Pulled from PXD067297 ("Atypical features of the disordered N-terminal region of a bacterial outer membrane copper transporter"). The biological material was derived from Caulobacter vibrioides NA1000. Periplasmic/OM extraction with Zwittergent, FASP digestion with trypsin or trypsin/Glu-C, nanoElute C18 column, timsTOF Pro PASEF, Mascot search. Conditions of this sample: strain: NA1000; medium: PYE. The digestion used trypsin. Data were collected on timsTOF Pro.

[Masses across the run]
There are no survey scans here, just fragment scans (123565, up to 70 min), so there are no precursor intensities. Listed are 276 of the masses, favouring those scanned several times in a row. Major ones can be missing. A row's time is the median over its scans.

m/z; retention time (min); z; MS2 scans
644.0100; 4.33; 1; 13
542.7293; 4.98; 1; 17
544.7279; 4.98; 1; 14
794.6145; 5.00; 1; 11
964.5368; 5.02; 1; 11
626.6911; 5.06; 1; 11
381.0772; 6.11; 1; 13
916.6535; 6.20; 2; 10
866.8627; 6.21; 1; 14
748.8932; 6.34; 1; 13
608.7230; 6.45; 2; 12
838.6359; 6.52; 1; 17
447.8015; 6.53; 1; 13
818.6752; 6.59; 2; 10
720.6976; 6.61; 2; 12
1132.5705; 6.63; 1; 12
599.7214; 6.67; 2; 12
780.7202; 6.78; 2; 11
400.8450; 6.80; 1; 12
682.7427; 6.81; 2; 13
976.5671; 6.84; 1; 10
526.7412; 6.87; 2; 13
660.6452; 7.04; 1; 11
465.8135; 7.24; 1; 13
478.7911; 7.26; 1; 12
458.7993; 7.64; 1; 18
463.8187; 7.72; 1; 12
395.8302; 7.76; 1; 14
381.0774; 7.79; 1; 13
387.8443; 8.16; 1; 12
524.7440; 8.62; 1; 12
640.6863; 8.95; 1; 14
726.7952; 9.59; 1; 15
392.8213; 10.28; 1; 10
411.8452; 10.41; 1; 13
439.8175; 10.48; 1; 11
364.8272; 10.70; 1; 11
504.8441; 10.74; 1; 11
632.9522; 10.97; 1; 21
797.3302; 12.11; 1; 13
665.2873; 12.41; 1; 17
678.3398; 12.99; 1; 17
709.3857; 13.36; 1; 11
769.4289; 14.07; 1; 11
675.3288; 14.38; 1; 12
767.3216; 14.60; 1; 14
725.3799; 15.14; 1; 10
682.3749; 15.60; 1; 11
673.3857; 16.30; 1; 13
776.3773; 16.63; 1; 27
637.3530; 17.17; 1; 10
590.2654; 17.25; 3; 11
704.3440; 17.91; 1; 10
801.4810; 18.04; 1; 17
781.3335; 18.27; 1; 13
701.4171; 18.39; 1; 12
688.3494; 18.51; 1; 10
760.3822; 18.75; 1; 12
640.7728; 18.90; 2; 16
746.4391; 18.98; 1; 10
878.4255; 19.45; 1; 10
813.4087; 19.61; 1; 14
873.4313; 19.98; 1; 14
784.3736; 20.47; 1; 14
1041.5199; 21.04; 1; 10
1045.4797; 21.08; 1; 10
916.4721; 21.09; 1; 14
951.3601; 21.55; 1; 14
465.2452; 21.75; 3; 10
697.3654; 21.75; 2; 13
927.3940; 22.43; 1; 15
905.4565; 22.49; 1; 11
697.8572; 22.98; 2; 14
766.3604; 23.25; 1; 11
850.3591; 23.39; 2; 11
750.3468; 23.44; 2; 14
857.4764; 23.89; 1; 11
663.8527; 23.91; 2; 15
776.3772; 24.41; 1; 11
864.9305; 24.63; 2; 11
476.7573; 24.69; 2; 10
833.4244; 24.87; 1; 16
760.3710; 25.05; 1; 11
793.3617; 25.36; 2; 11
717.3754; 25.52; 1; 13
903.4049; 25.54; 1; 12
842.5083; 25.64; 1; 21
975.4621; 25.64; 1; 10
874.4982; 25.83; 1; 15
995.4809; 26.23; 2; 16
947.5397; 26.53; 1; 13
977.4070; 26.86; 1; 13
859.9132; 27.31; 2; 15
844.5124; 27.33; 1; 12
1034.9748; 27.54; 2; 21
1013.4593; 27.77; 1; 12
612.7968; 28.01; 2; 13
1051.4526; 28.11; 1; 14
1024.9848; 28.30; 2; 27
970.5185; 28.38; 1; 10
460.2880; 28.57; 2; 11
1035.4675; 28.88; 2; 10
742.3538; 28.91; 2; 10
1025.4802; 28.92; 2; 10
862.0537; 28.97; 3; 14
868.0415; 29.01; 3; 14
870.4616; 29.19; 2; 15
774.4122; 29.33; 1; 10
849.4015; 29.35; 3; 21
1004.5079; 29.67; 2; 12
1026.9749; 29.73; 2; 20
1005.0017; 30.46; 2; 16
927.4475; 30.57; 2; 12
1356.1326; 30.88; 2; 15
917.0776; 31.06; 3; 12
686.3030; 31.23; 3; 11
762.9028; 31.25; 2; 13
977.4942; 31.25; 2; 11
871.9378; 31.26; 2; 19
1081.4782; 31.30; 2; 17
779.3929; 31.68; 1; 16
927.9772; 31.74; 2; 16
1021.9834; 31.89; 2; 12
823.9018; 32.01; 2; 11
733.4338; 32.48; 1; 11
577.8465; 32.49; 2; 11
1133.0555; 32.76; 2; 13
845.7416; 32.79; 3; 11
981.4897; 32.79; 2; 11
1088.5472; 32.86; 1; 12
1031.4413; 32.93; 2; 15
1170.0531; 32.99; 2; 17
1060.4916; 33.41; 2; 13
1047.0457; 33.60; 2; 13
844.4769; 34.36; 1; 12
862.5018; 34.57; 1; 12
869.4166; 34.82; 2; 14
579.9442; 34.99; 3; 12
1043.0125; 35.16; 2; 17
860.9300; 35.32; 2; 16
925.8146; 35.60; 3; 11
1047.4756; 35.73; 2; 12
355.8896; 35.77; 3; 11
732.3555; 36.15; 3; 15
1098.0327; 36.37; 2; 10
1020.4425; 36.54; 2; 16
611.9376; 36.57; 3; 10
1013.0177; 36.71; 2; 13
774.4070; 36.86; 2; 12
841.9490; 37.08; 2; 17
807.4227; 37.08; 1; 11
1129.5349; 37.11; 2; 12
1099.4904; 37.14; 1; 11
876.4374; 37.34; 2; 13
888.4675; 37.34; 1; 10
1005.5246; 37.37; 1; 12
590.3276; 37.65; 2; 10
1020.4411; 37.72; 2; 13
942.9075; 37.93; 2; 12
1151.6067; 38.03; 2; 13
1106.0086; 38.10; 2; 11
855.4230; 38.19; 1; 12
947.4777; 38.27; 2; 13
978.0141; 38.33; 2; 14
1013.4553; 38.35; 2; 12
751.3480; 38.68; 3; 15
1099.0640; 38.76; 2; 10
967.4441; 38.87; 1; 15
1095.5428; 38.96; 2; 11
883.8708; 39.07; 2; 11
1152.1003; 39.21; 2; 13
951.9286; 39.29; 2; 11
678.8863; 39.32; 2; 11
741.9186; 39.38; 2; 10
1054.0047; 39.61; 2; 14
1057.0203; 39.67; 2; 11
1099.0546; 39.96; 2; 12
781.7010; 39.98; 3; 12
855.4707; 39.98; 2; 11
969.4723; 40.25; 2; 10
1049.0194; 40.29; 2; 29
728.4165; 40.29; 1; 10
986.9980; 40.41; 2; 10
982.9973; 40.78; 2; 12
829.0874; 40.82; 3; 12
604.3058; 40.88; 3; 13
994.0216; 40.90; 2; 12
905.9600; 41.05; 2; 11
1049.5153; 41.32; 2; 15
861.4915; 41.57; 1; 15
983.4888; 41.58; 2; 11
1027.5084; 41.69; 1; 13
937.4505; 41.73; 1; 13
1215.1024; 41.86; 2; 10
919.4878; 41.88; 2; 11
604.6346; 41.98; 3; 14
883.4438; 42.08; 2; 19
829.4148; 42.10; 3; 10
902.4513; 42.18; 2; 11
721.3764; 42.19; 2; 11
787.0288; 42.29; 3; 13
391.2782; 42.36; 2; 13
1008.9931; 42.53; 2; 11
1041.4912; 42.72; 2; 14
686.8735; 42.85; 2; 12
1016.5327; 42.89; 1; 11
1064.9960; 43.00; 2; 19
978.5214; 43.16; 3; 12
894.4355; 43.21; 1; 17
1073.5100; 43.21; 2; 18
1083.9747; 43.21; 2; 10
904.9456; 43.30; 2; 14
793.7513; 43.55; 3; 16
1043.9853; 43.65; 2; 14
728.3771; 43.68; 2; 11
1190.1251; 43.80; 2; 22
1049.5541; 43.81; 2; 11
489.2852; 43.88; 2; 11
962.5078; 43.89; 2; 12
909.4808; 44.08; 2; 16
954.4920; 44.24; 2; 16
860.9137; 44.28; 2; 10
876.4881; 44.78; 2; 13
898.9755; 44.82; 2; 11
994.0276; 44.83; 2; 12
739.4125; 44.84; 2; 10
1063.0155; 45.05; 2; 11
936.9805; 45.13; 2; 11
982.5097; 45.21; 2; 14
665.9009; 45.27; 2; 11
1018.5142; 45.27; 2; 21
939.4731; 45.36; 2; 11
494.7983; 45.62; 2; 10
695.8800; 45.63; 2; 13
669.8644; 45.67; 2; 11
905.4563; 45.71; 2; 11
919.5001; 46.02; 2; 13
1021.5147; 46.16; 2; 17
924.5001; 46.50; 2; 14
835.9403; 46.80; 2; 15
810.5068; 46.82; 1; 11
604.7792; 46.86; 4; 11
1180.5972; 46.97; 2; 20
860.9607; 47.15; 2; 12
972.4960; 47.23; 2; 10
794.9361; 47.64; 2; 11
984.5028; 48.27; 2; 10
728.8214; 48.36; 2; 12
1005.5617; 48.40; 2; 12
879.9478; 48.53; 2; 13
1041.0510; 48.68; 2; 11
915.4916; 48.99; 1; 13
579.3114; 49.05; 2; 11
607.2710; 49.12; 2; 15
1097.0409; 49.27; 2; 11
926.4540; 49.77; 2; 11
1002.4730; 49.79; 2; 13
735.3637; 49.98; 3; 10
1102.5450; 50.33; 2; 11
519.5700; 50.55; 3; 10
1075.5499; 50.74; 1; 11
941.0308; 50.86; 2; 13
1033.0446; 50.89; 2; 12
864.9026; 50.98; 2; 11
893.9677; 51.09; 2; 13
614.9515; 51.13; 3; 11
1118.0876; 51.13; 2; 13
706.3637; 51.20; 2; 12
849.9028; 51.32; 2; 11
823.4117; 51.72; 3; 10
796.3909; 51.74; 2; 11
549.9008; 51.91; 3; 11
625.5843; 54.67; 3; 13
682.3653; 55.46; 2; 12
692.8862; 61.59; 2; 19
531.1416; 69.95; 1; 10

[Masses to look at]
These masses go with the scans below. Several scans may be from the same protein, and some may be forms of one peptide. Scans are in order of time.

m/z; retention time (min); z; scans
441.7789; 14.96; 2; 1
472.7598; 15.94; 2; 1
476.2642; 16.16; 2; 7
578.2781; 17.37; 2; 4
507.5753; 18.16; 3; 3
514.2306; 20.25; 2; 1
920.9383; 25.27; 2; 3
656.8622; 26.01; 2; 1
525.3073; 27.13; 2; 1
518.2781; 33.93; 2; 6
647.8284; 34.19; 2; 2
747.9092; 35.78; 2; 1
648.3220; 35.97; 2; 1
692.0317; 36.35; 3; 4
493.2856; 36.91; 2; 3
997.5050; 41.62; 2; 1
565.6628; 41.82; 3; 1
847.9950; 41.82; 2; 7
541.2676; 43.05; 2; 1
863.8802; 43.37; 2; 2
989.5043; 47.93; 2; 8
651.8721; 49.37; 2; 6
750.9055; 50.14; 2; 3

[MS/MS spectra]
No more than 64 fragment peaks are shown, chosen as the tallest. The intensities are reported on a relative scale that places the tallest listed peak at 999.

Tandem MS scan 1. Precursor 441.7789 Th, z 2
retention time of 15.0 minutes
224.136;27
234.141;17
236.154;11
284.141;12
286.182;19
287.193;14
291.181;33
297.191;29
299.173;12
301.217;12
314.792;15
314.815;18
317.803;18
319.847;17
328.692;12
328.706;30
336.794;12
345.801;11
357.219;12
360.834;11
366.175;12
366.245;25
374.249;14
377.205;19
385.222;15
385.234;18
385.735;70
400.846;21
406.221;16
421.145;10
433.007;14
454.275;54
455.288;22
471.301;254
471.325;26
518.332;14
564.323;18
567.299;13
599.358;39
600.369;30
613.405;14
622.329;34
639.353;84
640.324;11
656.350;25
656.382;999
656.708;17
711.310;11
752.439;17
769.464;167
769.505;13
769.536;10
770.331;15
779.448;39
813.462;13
Peptide call: LIGQPAKR (99%)
From: Chaperone protein DnaK (dnaK, P20442)
Labelled peaks:
| m/z | ion |
|---|---|
| 236.15 | y4^2+ |
| 286.18 | y2-17 |
| 297.19 | internal PAK |
| 328.69 | y6^2+ |
| 357.22 | y3-17 |
| 374.25 | y3 |
| 385.23 | y7^2+ |
| 454.28 | y4-17 |
| 471.30 | y4 |
| 599.36 | y5 |
| 639.35 | y6-17 |
| 656.38 | y6 |
| 752.44 | y7-17 |
| 769.46 | y7 |

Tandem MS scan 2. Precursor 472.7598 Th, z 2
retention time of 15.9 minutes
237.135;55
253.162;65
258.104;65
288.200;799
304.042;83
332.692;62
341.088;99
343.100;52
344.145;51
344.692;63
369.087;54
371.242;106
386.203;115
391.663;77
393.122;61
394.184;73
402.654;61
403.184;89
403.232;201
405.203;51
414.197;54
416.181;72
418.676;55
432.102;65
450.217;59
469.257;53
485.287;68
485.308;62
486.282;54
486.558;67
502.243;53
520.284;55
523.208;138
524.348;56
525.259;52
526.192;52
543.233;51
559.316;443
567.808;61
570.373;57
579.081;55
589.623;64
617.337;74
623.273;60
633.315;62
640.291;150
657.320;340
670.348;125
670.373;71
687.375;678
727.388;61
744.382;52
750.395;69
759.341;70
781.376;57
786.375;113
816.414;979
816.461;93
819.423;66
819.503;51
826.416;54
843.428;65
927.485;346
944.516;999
Peptide call: KEQGVDLR (95%)
From: Chaperone protein DnaK (dnaK, P20442)
Labelled peaks:
| m/z | ion |
|---|---|
| 288.20 | y2 |
| 386.20 | b3 |
| 403.23 | y3 |
| 414.20 | internal EQGV |
| 525.26 | b5-17 |
| 559.32 | y5 |
| 640.29 | b6-17 |
| 657.32 | b6 |
| 670.35 | y6-17 |
| 687.38 | y6 |
| 816.41 | y7 |
| 944.52 | p |

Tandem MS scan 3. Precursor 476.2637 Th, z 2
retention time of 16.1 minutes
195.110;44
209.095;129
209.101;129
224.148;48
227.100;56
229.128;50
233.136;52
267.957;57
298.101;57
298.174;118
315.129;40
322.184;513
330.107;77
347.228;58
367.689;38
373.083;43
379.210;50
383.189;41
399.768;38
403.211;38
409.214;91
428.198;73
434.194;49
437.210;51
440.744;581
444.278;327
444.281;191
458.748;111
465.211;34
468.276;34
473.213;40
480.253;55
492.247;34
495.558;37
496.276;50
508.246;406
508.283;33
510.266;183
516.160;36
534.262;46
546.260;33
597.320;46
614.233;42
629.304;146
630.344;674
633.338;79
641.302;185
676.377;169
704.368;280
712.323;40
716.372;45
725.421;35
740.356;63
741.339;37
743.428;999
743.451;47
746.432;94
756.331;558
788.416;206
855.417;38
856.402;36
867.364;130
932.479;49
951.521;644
Peptide call: AHLGEPVTK (99%)
From: Chaperone protein DnaK (dnaK, P20442)
Labelled peaks:
| m/z | ion |
|---|---|
| 209.10 | b2 |
| 227.10 | internal EP |
| 298.17 | internal PVT |
| 322.18 | b3 |
| 347.23 | y3 |
| 379.21 | b4 |
| 383.19 | internal GEPV |
| 403.21 | b8^2+ |
| 437.21 | internal HLGE |
| 440.74 | y8^2+ |
| 444.28 | y4 |
| 480.25 | a5 |
| 508.25 | b5 |
| 630.34 | y6 |
| 676.38 | a7 |
| 704.37 | b7 |
| 725.42 | y7-18 |
| 743.43 | y7 |
| 951.52 | p |

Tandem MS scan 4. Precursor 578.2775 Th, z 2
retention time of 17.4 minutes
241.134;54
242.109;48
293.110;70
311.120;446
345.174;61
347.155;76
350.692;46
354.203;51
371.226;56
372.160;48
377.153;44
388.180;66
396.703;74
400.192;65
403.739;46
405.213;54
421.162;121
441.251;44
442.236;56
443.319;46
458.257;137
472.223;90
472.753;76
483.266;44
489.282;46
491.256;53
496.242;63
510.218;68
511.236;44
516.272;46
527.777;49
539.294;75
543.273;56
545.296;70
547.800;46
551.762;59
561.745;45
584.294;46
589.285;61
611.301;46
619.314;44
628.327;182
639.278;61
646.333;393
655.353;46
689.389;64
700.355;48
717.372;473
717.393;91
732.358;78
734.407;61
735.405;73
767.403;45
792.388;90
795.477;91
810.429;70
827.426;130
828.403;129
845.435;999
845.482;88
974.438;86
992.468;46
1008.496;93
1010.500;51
Peptide call: KELSSTAQYE (99%)
From: Chaperone protein DnaK (dnaK, P20442)
Labelled peaks:
| m/z | ion |
|---|---|
| 293.11 | y2-18 |
| 311.12 | y2 |
| 347.16 | internal SSTA |
| 354.20 | b3-17 |
| 371.23 | b3 |
| 388.18 | internal STAQ |
| 421.16 | y3-18 |
| 458.26 | b4 |
| 496.24 | b9-17^2+ |
| 510.22 | y4 |
| 545.30 | b5 |
| 628.33 | b6-18 |
| 646.33 | b6 |
| 700.36 | b7-17 |
| 717.37 | b7 |
| 827.43 | b8-18 |
| 828.40 | b8-17 |
| 845.44 | b8 |
| 1008.50 | b9 |

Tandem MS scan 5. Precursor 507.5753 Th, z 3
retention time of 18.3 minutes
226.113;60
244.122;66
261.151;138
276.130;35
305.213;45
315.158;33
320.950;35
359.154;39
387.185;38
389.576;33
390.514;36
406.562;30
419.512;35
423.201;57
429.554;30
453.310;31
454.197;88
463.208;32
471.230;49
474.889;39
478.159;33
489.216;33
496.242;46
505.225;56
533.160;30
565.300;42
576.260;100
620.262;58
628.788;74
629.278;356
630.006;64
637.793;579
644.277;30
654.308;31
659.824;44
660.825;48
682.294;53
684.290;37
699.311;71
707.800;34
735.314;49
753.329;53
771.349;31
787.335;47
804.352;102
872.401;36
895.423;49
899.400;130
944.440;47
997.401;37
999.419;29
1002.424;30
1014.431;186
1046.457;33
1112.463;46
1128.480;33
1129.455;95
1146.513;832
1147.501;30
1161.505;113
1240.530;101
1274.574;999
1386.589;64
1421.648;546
Peptide call: VFQGERPMAQ(deam)DNK (95%)
From: Chaperone protein DnaK (dnaK, P20442)
Labelled peaks:
| m/z | ion |
|---|---|
| 261.15 | y2 |
| 359.15 | y3-17 |
| 471.23 | internal QGER |
| 505.23 | y4 |
| 576.26 | y5 |
| 628.79 | y11-18^2+ |
| 629.28 | y11-17^2+ |
| 637.79 | y11^2+ |
| 787.34 | y7-17 |
| 804.35 | y7 |
| 1146.51 | y10 |
| 1274.57 | y11 |
| 1421.65 | y12 |

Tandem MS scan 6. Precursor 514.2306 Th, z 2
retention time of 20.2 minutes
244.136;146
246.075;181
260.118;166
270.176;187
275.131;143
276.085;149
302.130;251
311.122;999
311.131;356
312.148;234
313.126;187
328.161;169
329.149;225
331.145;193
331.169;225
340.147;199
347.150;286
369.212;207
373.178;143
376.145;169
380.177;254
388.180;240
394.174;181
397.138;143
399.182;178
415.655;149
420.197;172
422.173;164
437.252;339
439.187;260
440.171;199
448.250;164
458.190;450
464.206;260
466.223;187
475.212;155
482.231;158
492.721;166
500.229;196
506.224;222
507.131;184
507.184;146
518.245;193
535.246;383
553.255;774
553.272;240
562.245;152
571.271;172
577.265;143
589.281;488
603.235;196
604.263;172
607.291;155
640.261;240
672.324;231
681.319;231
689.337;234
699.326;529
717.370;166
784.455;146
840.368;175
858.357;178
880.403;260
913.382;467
Compared with scan 4, this peptide measures about 128.09 Da lighter. The peaks in common include scan 4's y2. Shifted by that mass: that scan's b6 to 518.25 (b5 here), b7 to 589.28 (b6 here), b9 to 880.40 (b8 here).
Peptide call: ELSSTAQYE (98%)
From: Chaperone protein DnaK (dnaK, P20442)
Labelled peaks:
| m/z | ion |
|---|---|
| 311.12 | y2 |
| 388.18 | internal STAQ |
| 399.18 | b4-18 |
| 500.23 | b5-18 |
| 518.25 | b5 |
| 571.27 | b6-18 |
| 589.28 | b6 |
| 699.33 | b7-18 |
| 880.40 | b8 |

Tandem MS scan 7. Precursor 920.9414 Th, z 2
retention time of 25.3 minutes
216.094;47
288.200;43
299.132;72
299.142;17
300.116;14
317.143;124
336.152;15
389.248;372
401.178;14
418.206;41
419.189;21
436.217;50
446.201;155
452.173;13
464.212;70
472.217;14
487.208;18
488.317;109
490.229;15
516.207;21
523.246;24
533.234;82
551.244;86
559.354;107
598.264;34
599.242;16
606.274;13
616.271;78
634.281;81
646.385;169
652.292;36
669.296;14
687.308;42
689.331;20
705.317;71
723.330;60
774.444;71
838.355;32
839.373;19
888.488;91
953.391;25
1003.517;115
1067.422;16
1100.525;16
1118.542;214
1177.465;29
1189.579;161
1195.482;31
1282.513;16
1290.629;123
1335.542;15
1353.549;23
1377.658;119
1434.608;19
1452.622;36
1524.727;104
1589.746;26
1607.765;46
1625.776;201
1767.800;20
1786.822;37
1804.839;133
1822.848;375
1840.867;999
Peptide call: SQTFSTADDNQSAVTIR (99%)
From: Chaperone protein DnaK (dnaK, P20442)
Labelled peaks:
| m/z | ion |
|---|---|
| 216.09 | b2 |
| 288.20 | y2 |
| 299.13 | b3-18 |
| 300.12 | b3-17 |
| 317.14 | b3 |
| 336.15 | internal TFS |
| 389.25 | y3 |
| 401.18 | internal NQSA |
| 436.22 | a4 |
| 446.20 | b4-18 |
| 464.21 | b4 |
| 488.32 | y4 |
| 523.25 | a5 |
| 533.23 | b5-18 |
| 551.24 | b5 |
| 559.35 | y5 |
| 634.28 | b6-18 |
| 646.39 | y6 |
| 652.29 | b6 |
| 689.33 | y13^2+ |
| 705.32 | b7-18 |
| 723.33 | b7 |
| 774.44 | y7 |
| 838.36 | b8 |
| 888.49 | y8 |
| 953.39 | b9 |
| 1003.52 | y9 |
| 1067.42 | b10 |
| 1100.53 | y10-18 |
| 1118.54 | y10 |
| 1177.47 | b11-18 |
| 1189.58 | y11 |
| 1195.48 | b11 |
| 1282.51 | b12 |
| 1290.63 | y12 |
| 1335.54 | b13-18 |
| 1353.55 | b13 |
| 1377.66 | y13 |
| 1434.61 | b14-18 |
| 1452.62 | b14 |
| 1524.73 | y14 |
| 1607.77 | y15-18 |
| 1625.78 | y15 |
| 1840.87 | p |

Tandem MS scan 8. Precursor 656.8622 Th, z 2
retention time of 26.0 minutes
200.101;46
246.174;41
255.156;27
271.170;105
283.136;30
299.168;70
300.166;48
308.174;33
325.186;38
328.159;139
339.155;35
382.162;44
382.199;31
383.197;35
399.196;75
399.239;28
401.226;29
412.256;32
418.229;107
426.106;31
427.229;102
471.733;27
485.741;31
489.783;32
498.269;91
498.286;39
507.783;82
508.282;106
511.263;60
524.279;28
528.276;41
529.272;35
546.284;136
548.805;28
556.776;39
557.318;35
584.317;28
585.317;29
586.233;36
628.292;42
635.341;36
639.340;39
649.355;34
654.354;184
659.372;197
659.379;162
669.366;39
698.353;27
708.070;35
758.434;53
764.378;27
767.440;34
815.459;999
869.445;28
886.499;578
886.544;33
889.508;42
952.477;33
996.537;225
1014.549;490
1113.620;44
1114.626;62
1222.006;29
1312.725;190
Peptide call: GAAVQAGVLQGDVK (99%)
From: Chaperone protein DnaK (dnaK, P20442)
Labelled peaks:
| m/z | ion |
|---|---|
| 200.10 | b3 |
| 299.17 | b4 |
| 418.23 | y4 |
| 427.23 | b5 |
| 498.27 | b6 |
| 507.78 | y10^2+ |
| 528.28 | y5-18 |
| 546.28 | y5 |
| 548.81 | y11-17^2+ |
| 557.32 | y11^2+ |
| 584.32 | y12-17^2+ |
| 654.35 | b8 |
| 659.37 | y6 |
| 758.43 | y7 |
| 767.44 | b9 |
| 815.46 | y8 |
| 886.50 | y9 |
| 996.54 | y10-18 |
| 1014.55 | y10 |
| 1113.62 | y11 |
| 1312.73 | p |

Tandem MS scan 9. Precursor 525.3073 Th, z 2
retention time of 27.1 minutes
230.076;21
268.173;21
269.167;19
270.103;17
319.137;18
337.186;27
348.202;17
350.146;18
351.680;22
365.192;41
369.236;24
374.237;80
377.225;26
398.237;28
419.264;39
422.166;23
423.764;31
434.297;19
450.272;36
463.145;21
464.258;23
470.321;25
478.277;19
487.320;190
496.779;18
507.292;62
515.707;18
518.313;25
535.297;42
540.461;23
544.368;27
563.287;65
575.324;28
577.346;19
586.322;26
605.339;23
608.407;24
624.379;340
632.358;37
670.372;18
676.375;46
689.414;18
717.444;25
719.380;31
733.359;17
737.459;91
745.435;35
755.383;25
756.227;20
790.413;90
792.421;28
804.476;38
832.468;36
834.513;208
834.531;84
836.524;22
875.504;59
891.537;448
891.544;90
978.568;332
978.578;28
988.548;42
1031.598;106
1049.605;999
Peptide call: ASGPLHLNIK (99%)
From: Chaperone protein DnaK (dnaK, P20442)
Labelled peaks:
| m/z | ion |
|---|---|
| 348.20 | internal PLH |
| 365.19 | internal HLN |
| 369.24 | y6^2+ |
| 374.24 | y3 |
| 478.28 | internal LHLN |
| 487.32 | y4 |
| 535.30 | a6 |
| 563.29 | b6 |
| 575.32 | internal PLHLN |
| 624.38 | y5 |
| 676.38 | b7 |
| 737.46 | y6 |
| 790.41 | b8 |
| 834.51 | y7 |
| 891.54 | y8 |
| 978.57 | y9 |
| 1049.61 | p |

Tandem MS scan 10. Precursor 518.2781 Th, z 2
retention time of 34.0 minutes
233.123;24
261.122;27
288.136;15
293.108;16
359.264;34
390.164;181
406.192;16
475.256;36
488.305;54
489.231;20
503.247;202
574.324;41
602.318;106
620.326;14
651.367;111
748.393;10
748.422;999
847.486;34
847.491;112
Peptide call: GMVPYEIVK (99%)
From: Chaperone protein DnaK (dnaK, P20442)
Labelled peaks:
| m/z | ion |
|---|---|
| 261.12 | internal PY |
| 288.14 | b3 |
| 359.26 | y3 |
| 390.16 | internal PYE |
| 406.19 | internal YEI |
| 488.31 | y4 |
| 489.23 | internal VPYE |
| 503.25 | internal PYEI |
| 602.32 | internal PYEIV |
| 651.37 | y5 |
| 748.42 | y6 |
| 847.49 | y7 |

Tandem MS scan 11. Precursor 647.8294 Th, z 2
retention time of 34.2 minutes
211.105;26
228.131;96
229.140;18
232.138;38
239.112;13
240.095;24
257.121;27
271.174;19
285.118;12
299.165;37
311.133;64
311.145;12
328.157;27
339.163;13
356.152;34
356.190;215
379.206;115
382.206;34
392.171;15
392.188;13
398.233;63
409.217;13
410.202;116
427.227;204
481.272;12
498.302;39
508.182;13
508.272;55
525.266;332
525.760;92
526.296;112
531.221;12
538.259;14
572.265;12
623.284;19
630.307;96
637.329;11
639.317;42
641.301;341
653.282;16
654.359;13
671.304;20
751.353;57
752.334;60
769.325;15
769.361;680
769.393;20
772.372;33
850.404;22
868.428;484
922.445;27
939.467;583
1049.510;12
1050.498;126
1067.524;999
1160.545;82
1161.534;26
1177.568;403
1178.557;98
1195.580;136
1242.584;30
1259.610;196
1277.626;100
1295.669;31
Peptide call: VQQAVQDFFGR (99%)
From: Chaperone protein DnaK (dnaK, P20442)
Labelled peaks:
| m/z | ion |
|---|---|
| 211.11 | b2-17 |
| 228.13 | b2 |
| 232.14 | y2 |
| 257.12 | internal QQ |
| 328.16 | internal QQA |
| 339.16 | b3-17 |
| 356.19 | b3 |
| 379.21 | y3 |
| 409.22 | b4-18 |
| 410.20 | b4-17 |
| 427.23 | b4 |
| 498.30 | a5 |
| 525.27 | y9-18^2+ |
| 525.76 | y9-17^2+ |
| 526.30 | b5 |
| 623.28 | y5-18 |
| 637.33 | b6-17 |
| 639.32 | p-17^2+ |
| 641.30 | y5 |
| 654.36 | b6 |
| 751.35 | y6-18 |
| 752.33 | y6-17 |
| 769.36 | y6 |
| 769.39 | b7 |
| 850.40 | y7-18 |
| 868.43 | y7 |
| 922.45 | y8-17 |
| 939.47 | y8 |
| 1049.51 | y9-18 |
| 1050.50 | y9-17 |
| 1067.52 | y9 |
| 1177.57 | y10-18 |
| 1178.56 | y10-17 |
| 1195.58 | y10 |

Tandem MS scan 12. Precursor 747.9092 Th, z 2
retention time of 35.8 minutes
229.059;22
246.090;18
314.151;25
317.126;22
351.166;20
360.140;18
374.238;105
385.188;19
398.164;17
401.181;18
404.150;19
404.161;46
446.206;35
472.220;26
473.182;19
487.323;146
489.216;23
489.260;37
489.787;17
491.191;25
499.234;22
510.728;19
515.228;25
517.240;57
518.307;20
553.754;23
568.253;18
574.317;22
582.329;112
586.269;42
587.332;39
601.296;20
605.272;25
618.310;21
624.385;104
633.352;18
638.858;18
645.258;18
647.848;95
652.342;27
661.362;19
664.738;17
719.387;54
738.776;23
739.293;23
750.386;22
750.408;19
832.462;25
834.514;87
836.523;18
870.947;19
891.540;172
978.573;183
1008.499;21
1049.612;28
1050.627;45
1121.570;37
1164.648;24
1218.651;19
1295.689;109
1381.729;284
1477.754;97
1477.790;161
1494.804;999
Against scan 9, the neutral mass is about 445.20 Da heavier. Shared peaks include that scan's y3, y4, y5, y7, y8 and y9. Shifted by that mass: that scan's b6 to 1008.50 (b10 here), b7 to 1121.57 (b11 here).
Peptide call: ISMNASGPLHLNIK (99%)
From: Chaperone protein DnaK (dnaK, P20442)
Labelled peaks:
| m/z | ion |
|---|---|
| 246.09 | internal MN |
| 314.15 | b3-18 |
| 317.13 | internal MNA |
| 374.24 | y3 |
| 404.16 | internal SMNA |
| 446.21 | b4 |
| 487.32 | y4 |
| 489.79 | y9^2+ |
| 499.23 | b5-18 |
| 517.24 | b5 |
| 582.33 | y11^2+ |
| 586.27 | b6-18 |
| 618.31 | b12^2+ |
| 624.39 | y5 |
| 647.85 | y12^2+ |
| 834.51 | y7 |
| 891.54 | y8 |
| 978.57 | y9 |
| 1008.50 | b10 |
| 1049.61 | y10 |
| 1121.57 | b11 |
| 1381.73 | y13 |
| 1494.80 | p |

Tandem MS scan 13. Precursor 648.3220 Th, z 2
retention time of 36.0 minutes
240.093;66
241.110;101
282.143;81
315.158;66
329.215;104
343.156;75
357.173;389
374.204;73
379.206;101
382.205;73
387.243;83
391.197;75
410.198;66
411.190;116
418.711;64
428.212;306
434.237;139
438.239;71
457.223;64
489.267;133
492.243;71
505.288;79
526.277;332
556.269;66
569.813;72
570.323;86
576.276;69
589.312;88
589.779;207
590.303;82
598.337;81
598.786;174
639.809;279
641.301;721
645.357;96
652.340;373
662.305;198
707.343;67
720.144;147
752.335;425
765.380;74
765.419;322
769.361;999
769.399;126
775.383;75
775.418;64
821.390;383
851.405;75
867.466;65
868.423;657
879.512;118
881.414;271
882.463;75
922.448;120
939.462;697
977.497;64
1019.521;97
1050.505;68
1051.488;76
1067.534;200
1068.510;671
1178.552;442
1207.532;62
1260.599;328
Relative to scan 11, the neutral mass is about 0.99 Da heavier. Recurring here: that scan's y3, y5, y6, y7 and y8. Shifted by that mass: scan 11's b3 to 357.17, b4 to 428.21, y9 to 1068.51.
Peptide call: VQQ(deam)AVQDFFGR (70%) / VQ(deam)QAVQDFFGR (30%)
From: Chaperone protein DnaK (dnaK, P20442)
Labelled peaks (best match):
| m/z | ion |
|---|---|
| 357.17 | b3 |
| 379.21 | y3 |
| 410.20 | b4-18 |
| 411.19 | b4-17 |
| 428.21 | b4 |
| 526.28 | y4 |
| 589.78 | y10-18^2+ |
| 598.79 | y10^2+ |
| 639.81 | p-17^2+ |
| 641.30 | y5 |
| 752.34 | y6-17 |
| 769.36 | y6 |
| 851.41 | y7-17 |
| 868.42 | y7 |
| 922.45 | y8-17 |
| 939.46 | y8 |
| 1050.51 | y9-18 |
| 1051.49 | y9-17 |
| 1068.51 | y9 |
| 1178.55 | y10-18 |

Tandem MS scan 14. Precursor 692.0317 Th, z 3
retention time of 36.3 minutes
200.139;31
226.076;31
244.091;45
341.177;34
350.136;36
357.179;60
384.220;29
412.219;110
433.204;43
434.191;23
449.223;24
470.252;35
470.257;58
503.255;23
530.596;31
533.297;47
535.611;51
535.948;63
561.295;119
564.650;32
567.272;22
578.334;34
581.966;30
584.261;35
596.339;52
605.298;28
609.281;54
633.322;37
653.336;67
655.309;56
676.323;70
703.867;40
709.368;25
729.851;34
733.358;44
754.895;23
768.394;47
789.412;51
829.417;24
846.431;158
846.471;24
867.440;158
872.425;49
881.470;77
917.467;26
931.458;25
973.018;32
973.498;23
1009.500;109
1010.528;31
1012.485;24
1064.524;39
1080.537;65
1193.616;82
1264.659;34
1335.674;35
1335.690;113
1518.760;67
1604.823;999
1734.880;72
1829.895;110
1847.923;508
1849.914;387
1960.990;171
Peptide call: IINEPTAAALAYGLDKNDGK (99%)
From: Chaperone protein DnaK (dnaK, P20442)
Labelled peaks:
| m/z | ion |
|---|---|
| 244.09 | internal NE |
| 357.18 | internal INE |
| 412.22 | internal PTAAA |
| 433.20 | y4 |
| 470.26 | b4 |
| 561.30 | y5 |
| 676.32 | y6 |
| 703.87 | y14^2+ |
| 789.41 | y7 |
| 829.42 | y8-17 |
| 846.43 | y8 |
| 867.44 | y17^2+ |
| 881.47 | b9 |
| 1009.50 | y9 |
| 1080.54 | y10 |
| 1193.62 | y11 |
| 1264.66 | y12 |
| 1335.69 | y13 |
| 1604.82 | y16 |
| 1829.90 | y18-18 |
| 1847.92 | y18 |
| 1960.99 | y19 |

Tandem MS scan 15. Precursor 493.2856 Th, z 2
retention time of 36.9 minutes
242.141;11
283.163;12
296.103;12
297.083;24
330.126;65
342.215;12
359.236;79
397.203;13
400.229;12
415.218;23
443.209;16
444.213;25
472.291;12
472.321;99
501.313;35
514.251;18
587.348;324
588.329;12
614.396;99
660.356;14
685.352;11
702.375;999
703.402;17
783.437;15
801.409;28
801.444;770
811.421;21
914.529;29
Peptide call: ALVDDLIAR (99%)
From: Chaperone protein DnaK (dnaK, P20442)
Labelled peaks:
| m/z | ion |
|---|---|
| 330.13 | internal VDD |
| 342.22 | y3-17 |
| 359.24 | y3 |
| 443.21 | internal LVDD |
| 472.32 | y4 |
| 514.25 | b5 |
| 587.35 | y5 |
| 685.35 | y6-17 |
| 702.38 | y6 |
| 783.44 | y7-18 |
| 801.44 | y7 |
| 914.53 | y8 |

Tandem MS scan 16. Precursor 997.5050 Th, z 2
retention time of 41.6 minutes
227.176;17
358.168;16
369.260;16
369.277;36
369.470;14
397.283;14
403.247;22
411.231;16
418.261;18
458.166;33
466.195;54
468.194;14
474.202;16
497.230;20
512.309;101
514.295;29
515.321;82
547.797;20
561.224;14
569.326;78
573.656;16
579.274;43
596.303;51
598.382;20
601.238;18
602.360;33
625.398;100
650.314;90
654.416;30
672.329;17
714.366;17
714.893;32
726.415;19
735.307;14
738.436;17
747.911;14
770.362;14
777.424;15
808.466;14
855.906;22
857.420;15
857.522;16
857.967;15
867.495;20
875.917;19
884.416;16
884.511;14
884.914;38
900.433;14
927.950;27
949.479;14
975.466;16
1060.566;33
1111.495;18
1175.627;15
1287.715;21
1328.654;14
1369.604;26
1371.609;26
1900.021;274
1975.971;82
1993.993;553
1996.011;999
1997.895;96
Peptide call: IIGIDLGTTNSC(cam)VAIM(ox)DGK (90%)
From: Chaperone protein DnaK (dnaK, P20442)
Labelled peaks:
| m/z | ion |
|---|---|
| 227.18 | b2 |
| 397.28 | b4 |
| 466.20 | y4 |
| 512.31 | b5 |
| 579.27 | y5 |
| 625.40 | b6 |
| 650.31 | y6 |
| 855.91 | y16^2+ |
| 875.92 | y17-17^2+ |
| 884.42 | y17^2+ |
| 884.51 | b9 |
| 1369.60 | y13 |
| 1993.99 | p |

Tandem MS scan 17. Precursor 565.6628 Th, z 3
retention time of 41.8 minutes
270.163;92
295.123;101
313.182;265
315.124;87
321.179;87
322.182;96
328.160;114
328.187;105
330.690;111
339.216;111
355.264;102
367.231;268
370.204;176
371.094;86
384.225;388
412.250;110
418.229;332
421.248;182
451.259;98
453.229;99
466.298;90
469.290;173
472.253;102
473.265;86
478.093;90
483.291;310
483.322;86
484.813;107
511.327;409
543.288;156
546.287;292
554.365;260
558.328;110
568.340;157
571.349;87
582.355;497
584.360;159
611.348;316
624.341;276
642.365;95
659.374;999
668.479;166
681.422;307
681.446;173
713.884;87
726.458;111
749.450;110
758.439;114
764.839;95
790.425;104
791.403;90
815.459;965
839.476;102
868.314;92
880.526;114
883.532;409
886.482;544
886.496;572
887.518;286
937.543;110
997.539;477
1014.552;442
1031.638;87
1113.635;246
Compared with scan 8, the neutral mass is about 382.26 Da heavier. The peaks in common include that scan's y4, y5, y6, y7, y8, y9, y10 and y11. Shifted by that mass: scan 8's b3 to 582.36 (b7 here), b4 to 681.42 (b8 here), b6 to 880.53 (b10 here).
Peptide call: VVALGAAVQAGVLQGDVK (99%)
From: Chaperone protein DnaK (dnaK, P20442)
Labelled peaks:
| m/z | ion |
|---|---|
| 321.18 | y6-18^2+ |
| 418.23 | y4 |
| 511.33 | b6 |
| 546.29 | y5 |
| 554.37 | a7 |
| 582.36 | b7 |
| 659.37 | y6 |
| 681.42 | b8 |
| 758.44 | y7 |
| 815.46 | y8 |
| 880.53 | b10 |
| 886.50 | y9 |
| 937.54 | b11 |
| 997.54 | y10-17 |
| 1014.55 | y10 |
| 1113.64 | y11 |

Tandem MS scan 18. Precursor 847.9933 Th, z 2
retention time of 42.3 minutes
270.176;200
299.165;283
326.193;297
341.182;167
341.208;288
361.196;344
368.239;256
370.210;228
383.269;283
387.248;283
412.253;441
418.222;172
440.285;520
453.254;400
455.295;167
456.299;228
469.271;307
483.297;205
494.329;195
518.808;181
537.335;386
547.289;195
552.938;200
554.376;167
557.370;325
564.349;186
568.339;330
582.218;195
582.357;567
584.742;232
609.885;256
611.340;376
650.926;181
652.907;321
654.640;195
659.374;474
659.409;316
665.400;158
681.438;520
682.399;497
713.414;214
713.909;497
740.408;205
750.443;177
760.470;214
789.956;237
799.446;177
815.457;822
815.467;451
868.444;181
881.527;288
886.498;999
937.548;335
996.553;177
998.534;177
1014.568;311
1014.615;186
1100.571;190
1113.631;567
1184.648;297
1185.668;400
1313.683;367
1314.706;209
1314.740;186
Same neutral mass as scan 17, at another charge. Shared peaks include that scan's b8, b11, y4, y6, y8, y9, y10 and y11.
Peptide call: VVALGAAVQAGVLQGDVK (99%)
From: Chaperone protein DnaK (dnaK, P20442)
Labelled peaks:
| m/z | ion |
|---|---|
| 270.18 | b3 |
| 370.21 | internal AAVQ |
| 383.27 | b4 |
| 418.22 | y4 |
| 440.29 | b5 |
| 564.35 | b7-18 |
| 582.36 | b7 |
| 659.37 | y6 |
| 681.44 | b8 |
| 713.41 | y15^2+ |
| 740.41 | y16-17^2+ |
| 789.96 | y17-17^2+ |
| 815.47 | y8 |
| 886.50 | y9 |
| 937.55 | b11 |
| 996.55 | y10-18 |
| 1014.57 | y10 |
| 1113.63 | y11 |
| 1184.65 | y12 |

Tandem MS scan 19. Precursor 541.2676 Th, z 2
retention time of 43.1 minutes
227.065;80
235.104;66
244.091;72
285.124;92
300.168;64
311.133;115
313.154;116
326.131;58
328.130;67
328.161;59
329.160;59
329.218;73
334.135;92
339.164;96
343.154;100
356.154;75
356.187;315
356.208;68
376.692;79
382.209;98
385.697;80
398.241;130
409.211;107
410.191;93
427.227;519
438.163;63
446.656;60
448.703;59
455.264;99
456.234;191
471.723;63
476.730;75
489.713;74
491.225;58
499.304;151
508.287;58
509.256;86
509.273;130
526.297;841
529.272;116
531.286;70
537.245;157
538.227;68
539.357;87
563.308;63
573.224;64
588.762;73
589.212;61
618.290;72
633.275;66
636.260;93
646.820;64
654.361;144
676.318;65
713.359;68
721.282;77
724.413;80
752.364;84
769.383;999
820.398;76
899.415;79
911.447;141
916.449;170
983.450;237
Relative to scan 11, the neutral mass is about 213.12 Da lighter. Shared peaks include scan 11's b3, b4, b5, b6 and b7.
Peptide call: VQQAVQDFF (98%)
From: Chaperone protein DnaK (dnaK, P20442)
Labelled peaks:
| m/z | ion |
|---|---|
| 244.09 | internal QD |
| 313.15 | y2 |
| 328.16 | internal QQA |
| 339.16 | b3-17 |
| 356.19 | b3 |
| 409.21 | b4-18 |
| 427.23 | b4 |
| 508.29 | b5-18 |
| 509.27 | b5-17 |
| 526.30 | b5 |
| 538.23 | y4-18 |
| 654.36 | b6 |
| 752.36 | b7-17 |
| 769.38 | b7 |
| 899.42 | b8-17 |
| 916.45 | b8 |

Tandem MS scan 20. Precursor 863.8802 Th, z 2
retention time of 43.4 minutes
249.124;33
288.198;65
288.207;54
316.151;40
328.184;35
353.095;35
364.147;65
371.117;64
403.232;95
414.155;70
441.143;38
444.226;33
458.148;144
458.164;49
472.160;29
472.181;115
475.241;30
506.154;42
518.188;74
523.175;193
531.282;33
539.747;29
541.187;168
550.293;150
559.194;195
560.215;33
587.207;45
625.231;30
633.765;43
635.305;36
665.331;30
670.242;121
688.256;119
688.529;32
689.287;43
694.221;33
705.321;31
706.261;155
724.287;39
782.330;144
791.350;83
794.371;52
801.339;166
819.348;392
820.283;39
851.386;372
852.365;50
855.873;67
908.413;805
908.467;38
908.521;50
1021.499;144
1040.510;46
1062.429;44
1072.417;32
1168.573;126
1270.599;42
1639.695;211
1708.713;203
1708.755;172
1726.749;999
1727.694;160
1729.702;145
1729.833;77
Peptide call: STN(-nh3)GDTFLGGEDFDLR (70%)
From: Chaperone protein DnaK (dnaK, P20442), if the peptide is right
Labelled peaks:
| m/z | ion |
|---|---|
| 249.12 | internal TF |
| 288.21 | y2 |
| 364.15 | internal DTF |
| 371.12 | internal TN(-nh3)GD |
| 403.23 | y3 |
| 458.15 | b5 |
| 541.19 | b6-18 |
| 550.29 | y4 |
| 559.19 | b6 |
| 635.31 | y11^2+ |
| 665.33 | y5 |
| 688.26 | b7-18 |
| 706.26 | b7 |
| 791.35 | a8 |
| 794.37 | y6 |
| 801.34 | b8-18 |
| 819.35 | b8 |
| 851.39 | y7 |
| 908.41 | y8 |
| 1021.50 | y9 |
| 1062.43 | b11 |
| 1168.57 | y10 |
| 1639.70 | y15 |
| 1726.75 | p |

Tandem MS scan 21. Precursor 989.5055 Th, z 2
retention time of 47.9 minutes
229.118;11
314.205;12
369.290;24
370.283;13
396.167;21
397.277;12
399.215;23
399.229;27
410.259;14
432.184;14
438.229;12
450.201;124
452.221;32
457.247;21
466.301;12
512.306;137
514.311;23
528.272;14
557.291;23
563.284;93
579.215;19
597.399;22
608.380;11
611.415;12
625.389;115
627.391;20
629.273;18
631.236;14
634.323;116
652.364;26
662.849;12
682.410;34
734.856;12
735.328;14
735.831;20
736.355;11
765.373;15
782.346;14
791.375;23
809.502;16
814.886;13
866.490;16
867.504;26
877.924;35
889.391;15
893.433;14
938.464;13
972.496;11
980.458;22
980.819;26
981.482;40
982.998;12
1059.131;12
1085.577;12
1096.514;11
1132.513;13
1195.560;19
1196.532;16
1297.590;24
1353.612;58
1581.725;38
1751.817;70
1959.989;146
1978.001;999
Compared with scan 16, this peptide measures about 16.00 Da lighter. The peaks in common include scan 16's b4, b5 and b6. Moved by the same mass: that scan's y4 to 450.20, y5 to 563.28, y6 to 634.32, y13 to 1353.61.
Peptide call: IIGIDLGTTNSC(cam)VAIMDGK (99%)
From: Chaperone protein DnaK (dnaK, P20442)
Labelled peaks:
| m/z | ion |
|---|---|
| 397.28 | b4 |
| 432.18 | y4-18 |
| 450.20 | y4 |
| 512.31 | b5 |
| 563.28 | y5 |
| 597.40 | a6 |
| 625.39 | b6 |
| 634.32 | y6 |
| 682.41 | b7 |
| 782.35 | y15-18^2+ |
| 791.38 | y15^2+ |
| 866.49 | b9-18 |
| 893.43 | y8 |
| 980.46 | y9 |
| 1085.58 | b11 |
| 1195.56 | y11 |
| 1353.61 | y13 |
| 1581.73 | y15 |
| 1751.82 | y17 |
| 1978.00 | p |

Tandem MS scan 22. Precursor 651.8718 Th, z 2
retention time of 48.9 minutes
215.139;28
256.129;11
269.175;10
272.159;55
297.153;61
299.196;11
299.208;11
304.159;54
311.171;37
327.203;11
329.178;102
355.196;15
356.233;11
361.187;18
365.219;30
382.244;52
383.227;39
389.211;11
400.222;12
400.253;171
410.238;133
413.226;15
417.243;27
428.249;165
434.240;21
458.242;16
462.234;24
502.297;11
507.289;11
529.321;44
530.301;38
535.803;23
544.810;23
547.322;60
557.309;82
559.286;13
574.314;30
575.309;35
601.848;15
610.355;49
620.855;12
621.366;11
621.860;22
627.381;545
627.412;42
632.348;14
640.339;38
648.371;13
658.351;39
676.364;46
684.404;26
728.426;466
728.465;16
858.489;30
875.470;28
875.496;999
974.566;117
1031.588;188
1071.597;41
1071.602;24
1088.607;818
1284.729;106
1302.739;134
Peptide call: TLGGVFTPLIER (99%)
From: Chaperone protein DnaK (dnaK, P20442)
Labelled peaks:
| m/z | ion |
|---|---|
| 215.14 | b2 |
| 272.16 | b3 |
| 304.16 | y2 |
| 311.17 | b4-18 |
| 327.20 | internal LGGV |
| 329.18 | b4 |
| 361.19 | internal GGVF |
| 400.22 | y3-17 |
| 400.25 | a5 |
| 410.24 | b5-18 |
| 417.24 | y3 |
| 428.25 | b5 |
| 507.29 | y9-18^2+ |
| 535.80 | y10-18^2+ |
| 544.81 | y10^2+ |
| 547.32 | a6 |
| 557.31 | b6-18 |
| 575.31 | b6 |
| 610.36 | y5-17 |
| 627.38 | y5 |
| 648.37 | a7 |
| 658.35 | b7-18 |
| 676.36 | b7 |
| 728.43 | y6 |
| 875.50 | y7 |
| 974.57 | y8 |
| 1031.59 | y9 |
| 1088.61 | y10 |
| 1302.74 | p |

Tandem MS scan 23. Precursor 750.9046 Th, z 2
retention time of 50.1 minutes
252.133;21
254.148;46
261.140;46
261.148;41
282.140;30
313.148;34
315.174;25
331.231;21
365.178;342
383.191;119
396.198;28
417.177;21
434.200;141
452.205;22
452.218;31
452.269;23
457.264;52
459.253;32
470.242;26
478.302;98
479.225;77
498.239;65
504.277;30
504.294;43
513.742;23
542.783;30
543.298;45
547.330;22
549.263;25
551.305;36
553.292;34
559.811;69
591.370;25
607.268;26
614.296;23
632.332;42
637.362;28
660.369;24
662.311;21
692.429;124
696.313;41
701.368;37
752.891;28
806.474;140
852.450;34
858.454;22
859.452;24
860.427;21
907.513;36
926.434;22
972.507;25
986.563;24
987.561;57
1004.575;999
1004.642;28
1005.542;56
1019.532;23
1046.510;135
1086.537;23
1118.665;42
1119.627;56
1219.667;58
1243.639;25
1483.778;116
Peptide call: (pyro)-QAVTNPTNTLFAIK (99%)
From: Chaperone protein DnaK (dnaK, P20442)
Labelled peaks:
| m/z | ion |
|---|---|
| 254.15 | a3 |
| 282.14 | b3 |
| 313.15 | internal TNP |
| 331.23 | y3 |
| 365.18 | b4-18 |
| 383.19 | b4 |
| 478.30 | y4 |
| 479.23 | b5-18 |
| 551.31 | y10-17^2+ |
| 559.81 | y10^2+ |
| 692.43 | y6 |
| 806.47 | y7 |
| 907.51 | y8 |
| 986.56 | y9-18 |
| 987.56 | y9-17 |
| 1004.58 | y9 |
| 1219.67 | y11 |

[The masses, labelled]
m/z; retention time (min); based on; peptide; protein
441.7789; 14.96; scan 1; LIGQPAKR; dnaK
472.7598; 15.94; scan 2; KEQGVDLR; dnaK
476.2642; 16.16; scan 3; AHLGEPVTK; dnaK
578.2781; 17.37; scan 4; KELSSTAQYE; dnaK
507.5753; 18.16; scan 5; VFQGERPMAQ(deam)DNK; dnaK
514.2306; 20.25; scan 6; ELSSTAQYE; dnaK
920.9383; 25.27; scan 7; SQTFSTADDNQSAVTIR; dnaK
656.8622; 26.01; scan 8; GAAVQAGVLQGDVK; dnaK
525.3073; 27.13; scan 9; ASGPLHLNIK; dnaK
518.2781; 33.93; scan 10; GMVPYEIVK; dnaK
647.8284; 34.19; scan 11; VQQAVQDFFGR; dnaK
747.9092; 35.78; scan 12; ISMNASGPLHLNIK; dnaK
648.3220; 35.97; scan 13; VQQ(deam)AVQDFFGR (site uncertain); dnaK
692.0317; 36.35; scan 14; IINEPTAAALAYGLDKNDGK; dnaK
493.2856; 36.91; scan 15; ALVDDLIAR; dnaK
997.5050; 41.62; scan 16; IIGIDLGTTNSC(cam)VAIM(ox)DGK; dnaK
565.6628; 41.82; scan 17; VVALGAAVQAGVLQGDVK; dnaK
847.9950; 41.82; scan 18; VVALGAAVQAGVLQGDVK; dnaK
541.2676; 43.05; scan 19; VQQAVQDFF; dnaK
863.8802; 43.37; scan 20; STN(-nh3)GDTFLGGEDFDLR (uncertain); dnaK, if the peptide is right
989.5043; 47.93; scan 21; IIGIDLGTTNSC(cam)VAIMDGK; dnaK
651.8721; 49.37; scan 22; TLGGVFTPLIER; dnaK
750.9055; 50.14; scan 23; (pyro)-QAVTNPTNTLFAIK; dnaK

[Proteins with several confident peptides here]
- Scans 1, 2, 3, 4, 5, 6, 7, 8, 9, 10, 11, 12, 13, 14, 15, 16, 17, 18, 19, 21, 22 and 23: 19 peptides of Chaperone protein DnaK (dnaK, P20442). These scans cover residues 4-22, 49-70, 87-95, 129-137, 168-187, 241-248, 266-275, 281-294, 302-310, 344-354, 365-382, 398-409 and 418-447 of its 631 residues. Scan 20 may belong here too.